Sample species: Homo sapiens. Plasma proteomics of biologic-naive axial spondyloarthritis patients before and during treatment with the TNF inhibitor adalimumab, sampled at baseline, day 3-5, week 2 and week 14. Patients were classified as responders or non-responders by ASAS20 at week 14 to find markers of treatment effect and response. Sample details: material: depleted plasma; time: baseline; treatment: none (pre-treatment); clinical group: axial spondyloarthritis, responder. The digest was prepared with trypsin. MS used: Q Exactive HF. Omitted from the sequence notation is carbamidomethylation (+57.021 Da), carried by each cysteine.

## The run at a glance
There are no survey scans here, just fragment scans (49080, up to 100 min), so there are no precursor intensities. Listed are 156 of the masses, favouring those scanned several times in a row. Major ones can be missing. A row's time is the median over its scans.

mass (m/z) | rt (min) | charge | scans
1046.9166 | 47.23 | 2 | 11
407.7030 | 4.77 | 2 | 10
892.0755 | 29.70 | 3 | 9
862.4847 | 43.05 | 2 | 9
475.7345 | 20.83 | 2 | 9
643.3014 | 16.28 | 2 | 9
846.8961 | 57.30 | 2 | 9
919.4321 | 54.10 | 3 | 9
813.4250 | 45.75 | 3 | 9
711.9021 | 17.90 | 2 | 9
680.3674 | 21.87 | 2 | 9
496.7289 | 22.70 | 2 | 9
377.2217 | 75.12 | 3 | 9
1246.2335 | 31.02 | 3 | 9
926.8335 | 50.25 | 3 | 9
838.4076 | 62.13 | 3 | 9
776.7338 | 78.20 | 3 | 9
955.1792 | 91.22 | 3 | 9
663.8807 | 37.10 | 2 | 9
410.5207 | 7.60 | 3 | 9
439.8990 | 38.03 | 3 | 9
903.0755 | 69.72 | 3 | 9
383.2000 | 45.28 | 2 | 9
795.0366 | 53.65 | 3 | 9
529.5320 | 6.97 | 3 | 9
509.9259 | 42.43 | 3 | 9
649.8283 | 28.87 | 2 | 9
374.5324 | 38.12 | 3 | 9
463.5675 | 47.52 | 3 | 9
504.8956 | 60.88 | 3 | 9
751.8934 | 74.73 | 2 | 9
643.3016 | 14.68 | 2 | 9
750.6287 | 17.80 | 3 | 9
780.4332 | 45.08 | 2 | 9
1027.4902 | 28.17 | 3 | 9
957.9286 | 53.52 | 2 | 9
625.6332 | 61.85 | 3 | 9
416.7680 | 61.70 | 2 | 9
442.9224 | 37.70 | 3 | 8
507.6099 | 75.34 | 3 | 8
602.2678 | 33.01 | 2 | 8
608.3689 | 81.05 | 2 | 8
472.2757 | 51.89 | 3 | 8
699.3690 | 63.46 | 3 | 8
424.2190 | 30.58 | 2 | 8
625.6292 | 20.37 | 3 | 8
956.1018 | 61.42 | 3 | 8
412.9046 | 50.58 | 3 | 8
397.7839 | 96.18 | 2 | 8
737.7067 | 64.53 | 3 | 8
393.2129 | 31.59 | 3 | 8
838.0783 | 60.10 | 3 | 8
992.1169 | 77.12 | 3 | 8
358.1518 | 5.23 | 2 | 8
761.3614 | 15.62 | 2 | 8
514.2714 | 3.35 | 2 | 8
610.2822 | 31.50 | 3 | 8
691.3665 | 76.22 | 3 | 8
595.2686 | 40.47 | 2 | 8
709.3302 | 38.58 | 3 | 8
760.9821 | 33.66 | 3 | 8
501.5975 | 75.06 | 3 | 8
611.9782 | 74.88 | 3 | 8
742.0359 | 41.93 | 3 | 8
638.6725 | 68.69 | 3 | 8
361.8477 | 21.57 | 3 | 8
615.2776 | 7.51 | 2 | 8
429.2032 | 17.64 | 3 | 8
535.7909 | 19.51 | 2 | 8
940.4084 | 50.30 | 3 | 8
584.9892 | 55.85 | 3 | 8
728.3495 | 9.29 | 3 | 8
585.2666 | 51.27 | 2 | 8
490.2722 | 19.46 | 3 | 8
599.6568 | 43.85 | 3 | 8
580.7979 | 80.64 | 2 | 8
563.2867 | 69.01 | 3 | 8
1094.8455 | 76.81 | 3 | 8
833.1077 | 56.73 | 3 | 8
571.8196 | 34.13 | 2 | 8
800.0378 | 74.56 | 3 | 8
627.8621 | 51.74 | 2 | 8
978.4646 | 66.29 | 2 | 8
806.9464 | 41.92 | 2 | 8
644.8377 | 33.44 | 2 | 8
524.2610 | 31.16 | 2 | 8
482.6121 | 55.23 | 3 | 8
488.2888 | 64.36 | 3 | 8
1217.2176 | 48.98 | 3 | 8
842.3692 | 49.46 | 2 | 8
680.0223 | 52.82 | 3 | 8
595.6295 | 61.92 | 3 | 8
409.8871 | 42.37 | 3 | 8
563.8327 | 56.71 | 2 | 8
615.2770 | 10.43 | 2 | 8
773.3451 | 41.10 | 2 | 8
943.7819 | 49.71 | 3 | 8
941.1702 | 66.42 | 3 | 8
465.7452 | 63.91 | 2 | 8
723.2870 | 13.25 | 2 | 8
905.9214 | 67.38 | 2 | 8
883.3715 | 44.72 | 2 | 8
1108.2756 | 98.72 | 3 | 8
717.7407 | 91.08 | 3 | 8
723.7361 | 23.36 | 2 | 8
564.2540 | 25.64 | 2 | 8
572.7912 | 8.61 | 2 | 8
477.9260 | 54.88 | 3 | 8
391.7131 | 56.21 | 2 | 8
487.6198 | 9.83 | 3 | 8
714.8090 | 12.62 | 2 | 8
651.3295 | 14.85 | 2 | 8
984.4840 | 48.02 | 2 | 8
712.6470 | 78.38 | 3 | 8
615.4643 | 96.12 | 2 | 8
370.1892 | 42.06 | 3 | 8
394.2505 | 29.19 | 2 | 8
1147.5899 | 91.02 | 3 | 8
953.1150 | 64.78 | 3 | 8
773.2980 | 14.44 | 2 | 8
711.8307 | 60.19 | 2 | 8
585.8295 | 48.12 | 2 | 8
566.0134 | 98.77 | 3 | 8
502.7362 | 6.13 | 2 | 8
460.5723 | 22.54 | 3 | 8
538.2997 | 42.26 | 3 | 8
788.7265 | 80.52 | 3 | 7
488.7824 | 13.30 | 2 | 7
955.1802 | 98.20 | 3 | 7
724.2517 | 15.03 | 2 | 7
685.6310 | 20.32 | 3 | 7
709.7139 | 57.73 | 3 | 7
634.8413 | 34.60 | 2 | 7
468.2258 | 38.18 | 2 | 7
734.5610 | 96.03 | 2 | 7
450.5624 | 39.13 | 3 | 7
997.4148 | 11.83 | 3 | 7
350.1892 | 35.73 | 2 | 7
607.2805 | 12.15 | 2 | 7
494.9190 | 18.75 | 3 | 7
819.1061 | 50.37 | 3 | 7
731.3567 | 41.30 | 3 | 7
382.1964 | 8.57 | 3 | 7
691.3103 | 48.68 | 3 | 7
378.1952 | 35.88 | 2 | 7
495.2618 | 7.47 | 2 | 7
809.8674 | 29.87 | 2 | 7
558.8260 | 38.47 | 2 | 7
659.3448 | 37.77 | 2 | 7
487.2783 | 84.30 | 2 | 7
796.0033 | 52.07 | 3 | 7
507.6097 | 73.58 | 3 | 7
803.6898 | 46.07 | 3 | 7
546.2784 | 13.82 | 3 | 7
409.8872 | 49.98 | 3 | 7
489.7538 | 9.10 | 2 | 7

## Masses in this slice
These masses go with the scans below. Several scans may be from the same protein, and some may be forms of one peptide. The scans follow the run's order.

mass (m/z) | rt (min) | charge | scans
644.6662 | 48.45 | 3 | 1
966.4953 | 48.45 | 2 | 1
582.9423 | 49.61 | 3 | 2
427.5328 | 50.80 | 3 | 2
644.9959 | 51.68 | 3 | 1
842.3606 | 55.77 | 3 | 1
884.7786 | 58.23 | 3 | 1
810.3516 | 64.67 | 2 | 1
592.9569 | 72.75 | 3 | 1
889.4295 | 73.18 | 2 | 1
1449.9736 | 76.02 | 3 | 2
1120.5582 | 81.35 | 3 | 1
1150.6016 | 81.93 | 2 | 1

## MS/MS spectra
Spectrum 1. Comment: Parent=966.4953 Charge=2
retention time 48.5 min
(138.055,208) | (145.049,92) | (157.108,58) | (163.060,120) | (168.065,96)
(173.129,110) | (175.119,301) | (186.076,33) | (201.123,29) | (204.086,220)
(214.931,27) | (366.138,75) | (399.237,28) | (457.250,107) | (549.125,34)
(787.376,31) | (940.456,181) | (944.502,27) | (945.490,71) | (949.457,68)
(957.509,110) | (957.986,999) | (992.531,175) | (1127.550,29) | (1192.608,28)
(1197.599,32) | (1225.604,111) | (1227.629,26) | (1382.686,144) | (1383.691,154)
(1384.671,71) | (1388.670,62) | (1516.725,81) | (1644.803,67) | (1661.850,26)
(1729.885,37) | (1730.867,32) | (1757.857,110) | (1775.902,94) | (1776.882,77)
Peak annotations: 957.986 -> precursor-NH3^2, 175.119 -> y1, 940.456 -> b8, 992.531 -> y8, 1225.604 -> b10, 1757.857 -> b15, 1516.725 -> b12, 1388.670 -> b11, 157.108 -> y1-H2O, 787.376 -> b13^2, 1192.608 -> y10, 399.237 -> y4-NH3, 1661.850 -> y14
Suggested sequence: RNLQNNAEWVYQGAIR
Probability: 0.99
Source protein: Apolipoprotein B-100 (APOB, P04114)

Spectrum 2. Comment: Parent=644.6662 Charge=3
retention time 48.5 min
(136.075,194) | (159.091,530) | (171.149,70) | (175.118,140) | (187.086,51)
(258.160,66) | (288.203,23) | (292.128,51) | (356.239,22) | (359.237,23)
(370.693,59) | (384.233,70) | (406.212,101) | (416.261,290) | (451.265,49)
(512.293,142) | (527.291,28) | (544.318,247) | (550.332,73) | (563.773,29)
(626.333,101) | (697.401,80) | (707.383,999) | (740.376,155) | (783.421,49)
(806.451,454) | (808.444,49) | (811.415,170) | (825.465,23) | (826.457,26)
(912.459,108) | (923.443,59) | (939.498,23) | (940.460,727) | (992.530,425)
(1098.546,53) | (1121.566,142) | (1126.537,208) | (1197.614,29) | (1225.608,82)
The same neutral mass as scan 1, at another charge and at about the same time. The peaks in common include scan 1's b8, b10, y1 and y8.
Peak annotations: 707.383 -> y6, 940.460 -> b8, 159.091 -> immonium W, 806.451 -> y7, 992.530 -> y8, 416.261 -> y4, 544.318 -> y5, 1126.537 -> b9, 136.075 -> immonium Y, 811.415 -> b7, 740.376 -> b6, 512.293 -> b4, 1121.566 -> y9, 175.118 -> y1, 912.459 -> a8, 406.212 -> b7^2, 626.333 -> b5, 1225.608 -> b10, 384.233 -> b3, 370.693 -> b6^2, 1098.546 -> a9, 292.128 -> int. YQ, 783.421 -> a7, 1197.614 -> a10, 563.773 -> b9^2, 527.291 -> y5-NH3, 359.237 -> y3, 288.203 -> y2, 356.239 -> a3
Suggested sequence: RNLQNNAEWVYQGAIR
Probability: 0.99
Source protein: Apolipoprotein B-100 (APOB, P04114)

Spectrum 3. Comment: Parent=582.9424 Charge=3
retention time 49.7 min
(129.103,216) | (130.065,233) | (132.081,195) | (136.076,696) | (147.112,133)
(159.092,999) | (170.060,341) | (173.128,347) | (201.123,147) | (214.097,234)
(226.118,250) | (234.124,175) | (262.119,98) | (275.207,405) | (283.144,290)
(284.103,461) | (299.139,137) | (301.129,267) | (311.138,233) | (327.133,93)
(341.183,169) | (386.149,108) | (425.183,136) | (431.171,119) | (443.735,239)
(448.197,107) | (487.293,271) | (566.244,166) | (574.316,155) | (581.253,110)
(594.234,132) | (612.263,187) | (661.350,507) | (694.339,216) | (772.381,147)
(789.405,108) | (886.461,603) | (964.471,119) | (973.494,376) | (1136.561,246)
Peak annotations: 159.092 -> immonium W, 136.076 -> immonium Y, 886.461 -> y8, 661.350 -> y6, 284.103 -> b2-NH3, 275.207 -> y2, 973.494 -> y9, 283.144 -> int. FY-CO, 301.129 -> b2, 226.118 -> int. PQ, 1136.561 -> y10, 443.735 -> y8^2, 311.138 -> int. FY, 129.103 -> y1-H2O, 612.263 -> int. PQSSPD, 234.124 -> int. NF-CO, 341.183 -> int. PDK, 574.316 -> y5, 772.381 -> y7-NH3, 299.139 -> int. YY-CO, 425.183 -> int. NFY, 147.112 -> y1, 594.234 -> b4-NH3, 431.171 -> b3-NH3, 789.405 -> y7, 448.197 -> b3, 262.119 -> int. NF, 327.133 -> int. YY
Suggested sequence: WNFYYSPQSSPDKK
Probability: 0.99
Source protein: Apolipoprotein B-100 (APOB, P04114)

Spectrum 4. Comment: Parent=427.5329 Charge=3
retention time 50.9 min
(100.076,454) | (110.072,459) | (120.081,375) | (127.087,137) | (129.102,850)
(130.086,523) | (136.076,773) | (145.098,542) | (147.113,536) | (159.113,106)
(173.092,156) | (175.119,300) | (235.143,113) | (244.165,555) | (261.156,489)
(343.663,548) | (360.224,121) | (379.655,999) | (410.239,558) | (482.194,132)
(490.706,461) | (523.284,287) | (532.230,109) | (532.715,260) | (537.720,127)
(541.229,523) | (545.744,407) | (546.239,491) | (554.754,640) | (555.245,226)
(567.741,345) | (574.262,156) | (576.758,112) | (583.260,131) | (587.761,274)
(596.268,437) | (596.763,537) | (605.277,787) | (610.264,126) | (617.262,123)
Peak annotations: 129.102 -> y1-H2O, 605.277 -> y10^2, 136.076 -> immonium Y, 554.754 -> y9^2, 145.098 -> a2, 596.763 -> y10-NH3^2, 147.113 -> y1, 130.086 -> y1-NH3, 546.239 -> y9-NH3^2, 261.156 -> y2, 596.268 -> y10-H2O^2, 545.744 -> y9-H2O^2, 523.284 -> y4, 173.092 -> b2, 360.224 -> y3
Suggested sequence: ATGVLYDYVNK with a calcium ion in place of two protons (+37.947 Da); the site is not settled
Probability: 0.90
Source protein: Apolipoprotein B-100 (APOB, P04114)

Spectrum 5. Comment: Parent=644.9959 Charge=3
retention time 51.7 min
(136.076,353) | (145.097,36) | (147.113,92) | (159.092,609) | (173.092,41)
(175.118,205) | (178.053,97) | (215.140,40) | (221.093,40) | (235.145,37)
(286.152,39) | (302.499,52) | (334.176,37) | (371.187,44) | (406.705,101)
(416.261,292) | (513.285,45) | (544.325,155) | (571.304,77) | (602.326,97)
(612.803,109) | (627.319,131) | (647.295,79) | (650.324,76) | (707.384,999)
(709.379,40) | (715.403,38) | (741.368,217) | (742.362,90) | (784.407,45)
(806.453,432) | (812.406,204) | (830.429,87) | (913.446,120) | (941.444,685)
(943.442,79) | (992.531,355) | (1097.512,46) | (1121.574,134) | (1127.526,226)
Peak annotations: 707.384 -> y6, 941.444 -> b8, 159.092 -> immonium W, 806.453 -> y7, 992.531 -> y8, 136.076 -> immonium Y, 416.261 -> y4, 1127.526 -> b9, 741.368 -> b6, 175.118 -> y1, 812.406 -> b7, 544.325 -> y5, 1121.574 -> y9, 627.319 -> b5, 913.446 -> a8, 406.705 -> b7^2, 784.407 -> a7, 513.285 -> b4, 371.187 -> b6^2
Suggested sequence: RNLQ(deam)NNAEWVYQGAIR
Probability: 0.50
Lower-ranked matches: RN(deam)LQNNAEWVYQGAIR, 0.40; RNLQN(deam)NAEWVYQGAIR, 0.05
Too few site-determining ions to place the modification firmly.
Source protein: Apolipoprotein B-100 (APOB, P04114)

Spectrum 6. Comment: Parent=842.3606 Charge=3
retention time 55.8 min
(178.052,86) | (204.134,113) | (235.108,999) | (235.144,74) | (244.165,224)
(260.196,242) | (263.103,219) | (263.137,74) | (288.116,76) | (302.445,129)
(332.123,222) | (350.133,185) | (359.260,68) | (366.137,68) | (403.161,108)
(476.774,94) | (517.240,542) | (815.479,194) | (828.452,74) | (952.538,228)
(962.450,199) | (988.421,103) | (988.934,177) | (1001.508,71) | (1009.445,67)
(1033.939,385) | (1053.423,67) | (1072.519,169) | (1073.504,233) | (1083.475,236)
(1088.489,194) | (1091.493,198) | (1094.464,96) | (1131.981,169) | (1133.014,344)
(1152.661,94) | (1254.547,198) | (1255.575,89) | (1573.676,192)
Peak annotations: 235.108 -> a2, 517.240 -> y4-H2O, 1073.504 -> y9-H2O, 332.123 -> b3-H2O, 263.103 -> b2, 962.450 -> y8, 1254.547 -> y10, 1091.493 -> y9, 1088.489 -> y18^2, 350.133 -> b3, 1131.981 -> y19^2, 204.134 -> y2, 403.161 -> b4-H2O, 988.421 -> y16^2, 288.116 -> int. SAE
Suggested sequence: DFSAEYEEDGKYEGLQEW(ox)EGK
Probability: 0.35
Lower-ranked matches: none of these, 0.65
Source protein: Apolipoprotein B-100 (APOB, P04114), if the peptide is right

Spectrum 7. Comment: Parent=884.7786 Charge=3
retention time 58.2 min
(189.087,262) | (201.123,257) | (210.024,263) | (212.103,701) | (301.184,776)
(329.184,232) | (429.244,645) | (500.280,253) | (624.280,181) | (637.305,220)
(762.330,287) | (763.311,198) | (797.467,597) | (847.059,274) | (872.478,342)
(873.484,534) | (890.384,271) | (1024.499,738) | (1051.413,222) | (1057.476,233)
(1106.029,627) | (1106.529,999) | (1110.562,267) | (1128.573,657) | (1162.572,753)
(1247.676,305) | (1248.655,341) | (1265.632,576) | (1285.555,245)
Peak annotations: 1106.529 -> y17^2 M+1, 301.184 -> a4, 1162.572 -> y18^2, 1024.499 -> y16^2, 212.103 -> b3-H2O, 1128.573 -> y9, 1106.029 -> y17^2, 797.467 -> y7, 1265.632 -> y10, 1110.562 -> y9-H2O, 329.184 -> b4
Suggested sequence: ATGVLYDYVNKYHW(ox)EHTGLTLR
Probability: 0.40
Lower-ranked matches: none of these, 0.60
Source protein: Apolipoprotein B-100 (APOB, P04114), if the peptide is right

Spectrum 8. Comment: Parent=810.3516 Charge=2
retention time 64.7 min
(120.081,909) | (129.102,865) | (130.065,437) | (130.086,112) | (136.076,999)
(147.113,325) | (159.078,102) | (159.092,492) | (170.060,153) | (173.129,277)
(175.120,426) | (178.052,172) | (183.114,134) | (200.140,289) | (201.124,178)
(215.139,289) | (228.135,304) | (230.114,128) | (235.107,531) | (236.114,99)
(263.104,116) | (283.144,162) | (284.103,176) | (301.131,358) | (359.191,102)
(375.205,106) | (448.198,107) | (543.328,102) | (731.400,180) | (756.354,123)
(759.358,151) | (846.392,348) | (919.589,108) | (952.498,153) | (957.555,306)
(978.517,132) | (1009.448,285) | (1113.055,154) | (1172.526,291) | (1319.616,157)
Against scan 3, this peptide measures about 127.12 Da lighter. The peaks in common include that scan's b2, b3 and y1. Moved by the same mass: that scan's y8 to 759.358 (y7 here), y9 to 846.392 (y8 here), y10 to 1009.448 (y9 here).
Peak annotations: 136.076 -> immonium Y, 120.081 -> immonium F, 129.102 -> y1-H2O, 159.092 -> immonium W, 301.131 -> b2, 846.392 -> y8, 147.113 -> y1, 1172.526 -> y10, 1009.448 -> y9, 284.103 -> b2-NH3, 759.358 -> y7, 130.086 -> y1-NH3, 448.198 -> b3, 359.191 -> y3
Suggested sequence: WNFYYSPQ(deam)SSPDK
Probability: 0.95
Source protein: Apolipoprotein B-100 (APOB, P04114)

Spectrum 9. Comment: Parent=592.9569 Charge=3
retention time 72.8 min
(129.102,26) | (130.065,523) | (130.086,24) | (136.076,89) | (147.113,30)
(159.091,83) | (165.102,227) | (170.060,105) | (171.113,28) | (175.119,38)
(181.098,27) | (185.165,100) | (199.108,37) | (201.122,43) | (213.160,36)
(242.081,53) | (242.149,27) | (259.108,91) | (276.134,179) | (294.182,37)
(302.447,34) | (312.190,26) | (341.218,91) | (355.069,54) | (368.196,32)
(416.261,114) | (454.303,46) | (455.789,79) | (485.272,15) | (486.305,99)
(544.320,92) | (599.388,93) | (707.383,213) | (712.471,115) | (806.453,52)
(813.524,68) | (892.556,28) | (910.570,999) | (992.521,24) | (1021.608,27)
Peak annotations: 707.383 -> y6, 416.261 -> y4, 544.320 -> y5, 136.076 -> immonium Y, 159.091 -> immonium W, 806.453 -> y7, 175.119 -> y1, 992.521 -> y8
Suggested sequence: NLQNN(deam)AEWVYQGAIR
Probability: 0.25
Lower-ranked matches: NLQN(deam)NAEWVYQGAIR, 0.20; N(deam)LQNNAEWVYQGAIR, 0.20; NLQ(deam)NNAEWVYQGAIR, 0.15; none of these, 0.20
Too few site-determining ions to place the modification firmly.
Source protein: Apolipoprotein B-100 (APOB, P04114), if the peptide is right

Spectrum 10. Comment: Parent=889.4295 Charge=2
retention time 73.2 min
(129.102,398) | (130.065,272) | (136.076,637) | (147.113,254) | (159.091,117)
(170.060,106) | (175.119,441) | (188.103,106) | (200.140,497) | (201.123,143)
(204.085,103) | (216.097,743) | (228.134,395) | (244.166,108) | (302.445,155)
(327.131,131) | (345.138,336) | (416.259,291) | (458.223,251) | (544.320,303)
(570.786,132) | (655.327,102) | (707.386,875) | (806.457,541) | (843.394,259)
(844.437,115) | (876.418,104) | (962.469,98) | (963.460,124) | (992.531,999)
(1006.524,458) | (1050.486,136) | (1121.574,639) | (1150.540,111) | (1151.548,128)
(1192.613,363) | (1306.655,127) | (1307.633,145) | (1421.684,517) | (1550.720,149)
Compared with scan 1, this peptide measures about 154.13 Da lighter. Shared peaks include scan 1's y1, y8 and y10.
Peak annotations: 992.531 -> y8, 707.386 -> y6, 1121.574 -> y9, 136.076 -> immonium Y, 806.457 -> y7, 1421.684 -> y12, 200.140 -> a2, 175.119 -> y1, 228.134 -> b2, 1192.613 -> y10, 544.320 -> y5, 416.259 -> y4, 1550.720 -> y13, 1306.655 -> y11, 159.091 -> immonium W
Suggested sequence: NLQ(deam)N(deam)NAEWVYQGAIR
Probability: 0.65
Lower-ranked matches: NLQ(deam)NN(deam)AEWVYQGAIR, 0.35
Too few site-determining ions to place the modification firmly.
Source protein: Apolipoprotein B-100 (APOB, P04114)

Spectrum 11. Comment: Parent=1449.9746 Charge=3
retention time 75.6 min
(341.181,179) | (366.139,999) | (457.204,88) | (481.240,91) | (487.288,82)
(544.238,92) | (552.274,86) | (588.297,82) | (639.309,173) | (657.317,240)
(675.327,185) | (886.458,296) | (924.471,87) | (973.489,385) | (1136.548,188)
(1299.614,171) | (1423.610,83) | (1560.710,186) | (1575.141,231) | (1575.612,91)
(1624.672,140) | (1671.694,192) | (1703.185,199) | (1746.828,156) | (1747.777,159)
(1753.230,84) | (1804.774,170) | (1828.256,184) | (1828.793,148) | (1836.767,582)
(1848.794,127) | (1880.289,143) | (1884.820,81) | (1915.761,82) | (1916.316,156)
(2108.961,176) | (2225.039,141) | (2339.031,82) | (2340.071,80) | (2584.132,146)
Peak annotations: 1836.767 -> y32^2, 973.489 -> y9, 886.458 -> y8, 657.317 -> b8-H2O, 1703.185 -> y29^2, 1136.548 -> y10, 1560.710 -> y13, 675.327 -> b8, 1828.256 -> y32-NH3^2, 341.181 -> b4-H2O, 2108.961 -> y17, 1299.614 -> y11, 1804.774 -> y32-CH4SO^2, 1746.828 -> y14, 1880.289 -> y33^2, 924.471 -> b11-H2O, 487.288 -> y4, 588.297 -> b7, 2339.031 -> y19
Suggested sequence: GISTSAASPAVGTVGMDM(ox)DEDDDFSKWNFYYSPQSSPDKK picked at isotope +1
Probability: 0.40
Lower-ranked matches: GISTSAASPAVGTVGMDM(ox)DEDDDFSKWN(deam)FYYSPQSSPDKK, 0.15; GISTSAASPAVGTVGM(ox)DMDEDDDFSKWN(deam)FYYSPQSSPDKK, 0.05; none of these, 0.40
Source protein: Apolipoprotein B-100 (APOB, P04114), if the peptide is right

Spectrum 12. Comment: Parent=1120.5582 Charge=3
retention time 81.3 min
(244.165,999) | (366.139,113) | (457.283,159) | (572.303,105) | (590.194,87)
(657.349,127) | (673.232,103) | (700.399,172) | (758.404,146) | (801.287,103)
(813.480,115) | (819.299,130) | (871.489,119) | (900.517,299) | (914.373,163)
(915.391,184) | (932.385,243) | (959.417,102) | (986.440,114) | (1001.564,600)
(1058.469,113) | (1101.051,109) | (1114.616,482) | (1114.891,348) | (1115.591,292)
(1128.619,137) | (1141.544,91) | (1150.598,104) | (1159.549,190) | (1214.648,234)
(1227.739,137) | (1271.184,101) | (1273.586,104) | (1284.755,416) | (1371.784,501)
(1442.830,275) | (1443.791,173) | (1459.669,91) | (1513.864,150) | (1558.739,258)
Peak annotations: 244.165 -> y2, 1001.564 -> y9, 1371.784 -> y13, 1284.755 -> y12, 1114.891 -> precursor-NH3^3, 900.517 -> y8, 1442.830 -> y14, 1558.739 -> b28^2, 932.385 -> b8, 1214.648 -> y22^2, 1159.549 -> b10, 915.391 -> b15-NH3^2, 700.399 -> y6, 914.373 -> b8-H2O, 457.283 -> y4, 1513.864 -> y15, 1227.739 -> y11, 819.299 -> b7, 813.480 -> y7, 986.440 -> b17-NH3^2, 1058.469 -> b19-NH3^2, 1101.051 -> y20^2, 572.303 -> y5, 1273.586 -> b11, 1150.598 -> y21^2, 673.232 -> b6-H2O, 801.287 -> b7-H2O, 959.417 -> b16^2, 1271.184 -> y23^2, 1459.669 -> b12, 1141.544 -> b10-H2O, 590.194 -> b5
Suggested sequence: ESDEETQIKVNWEEEAASGLLTSLKDNVPK
Probability: 0.99
Source protein: Apolipoprotein B-100 (APOB, P04114)

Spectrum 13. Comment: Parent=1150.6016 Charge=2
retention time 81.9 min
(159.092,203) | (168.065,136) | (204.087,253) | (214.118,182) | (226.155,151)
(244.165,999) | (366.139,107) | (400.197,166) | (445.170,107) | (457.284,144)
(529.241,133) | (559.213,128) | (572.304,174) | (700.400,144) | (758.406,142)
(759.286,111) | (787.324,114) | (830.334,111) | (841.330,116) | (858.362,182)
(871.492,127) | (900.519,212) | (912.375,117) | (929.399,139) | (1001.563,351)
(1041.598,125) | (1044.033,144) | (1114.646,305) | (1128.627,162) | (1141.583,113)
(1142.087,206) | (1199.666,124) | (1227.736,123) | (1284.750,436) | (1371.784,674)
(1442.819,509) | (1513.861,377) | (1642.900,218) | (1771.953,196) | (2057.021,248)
Relative to scan 12, this peptide measures about 1059.46 Da lighter. The peaks in common include that scan's y6, y8, y9, y11, y12, y13, y14 and y15. Shifted by that mass: scan 12's b11 to 214.118 (b2 here), b12 to 400.197 (b3 here).
Peak annotations: 244.165 -> y2, 1371.784 -> y13, 1442.819 -> y14, 1284.750 -> y12, 1513.861 -> y15, 1001.563 -> y9, 1114.646 -> y10, 2057.021 -> b19, 1642.900 -> y16, 900.519 -> y8, 1142.087 -> precursor-NH3^2, 159.092 -> immonium W, 1771.953 -> y17, 214.118 -> b2, 858.362 -> b7, 572.304 -> y5, 400.197 -> b3, 226.155 -> y2-H2O, 1044.033 -> y19^2, 700.400 -> y6, 929.399 -> b8, 529.241 -> b4, 559.213 -> int. NWEE, 1227.736 -> y11, 912.375 -> b8-NH3, 841.330 -> b7-NH3, 787.324 -> b6, 1141.583 -> precursor-H2O^2, 445.170 -> int. WEE
Suggested sequence: VNWEEEAASGLLTSLKDNVPK
Probability: 0.90
Source protein: Apolipoprotein B-100 (APOB, P04114)

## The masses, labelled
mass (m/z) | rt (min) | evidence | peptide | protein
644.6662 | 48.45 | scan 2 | RNLQNNAEWVYQGAIR | APOB
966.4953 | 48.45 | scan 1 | RNLQNNAEWVYQGAIR | APOB
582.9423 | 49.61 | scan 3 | WNFYYSPQSSPDKK | APOB
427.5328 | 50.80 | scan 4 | ATGVLYDYVNK plus a calcium ion in place of two protons (+37.947 Da), site not determined | APOB
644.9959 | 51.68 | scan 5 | RNLQ(deam)NNAEWVYQGAIR (site uncertain) | APOB
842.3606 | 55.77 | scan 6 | DFSAEYEEDGKYEGLQEW(ox)EGK (only a guess) | APOB, if the peptide is right
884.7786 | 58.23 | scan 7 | ATGVLYDYVNKYHW(ox)EHTGLTLR (only a guess) | APOB, if the peptide is right
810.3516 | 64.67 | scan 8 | WNFYYSPQ(deam)SSPDK | APOB
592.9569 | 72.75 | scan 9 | NLQNN(deam)AEWVYQGAIR (only a guess) | APOB, if the peptide is right
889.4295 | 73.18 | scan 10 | NLQ(deam)N(deam)NAEWVYQGAIR (site uncertain) | APOB
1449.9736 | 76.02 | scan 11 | GISTSAASPAVGTVGMDM(ox)DEDDDFSKWNFYYSPQSSPDKK picked at isotope +1 (only a guess) | APOB, if the peptide is right
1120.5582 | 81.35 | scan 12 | ESDEETQIKVNWEEEAASGLLTSLKDNVPK | APOB
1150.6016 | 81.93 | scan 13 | VNWEEEAASGLLTSLKDNVPK | APOB

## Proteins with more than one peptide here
- Scans 1, 2, 3, 4, 5, 8, 10, 12 and 13: 7 peptides of Apolipoprotein B-100 (APOB, P04114). These scans cover residues 4022-4035, 4047-4087 and 4106-4121 of its 4563 residues. Scans 6, 7, 9 and 11 may belong here too.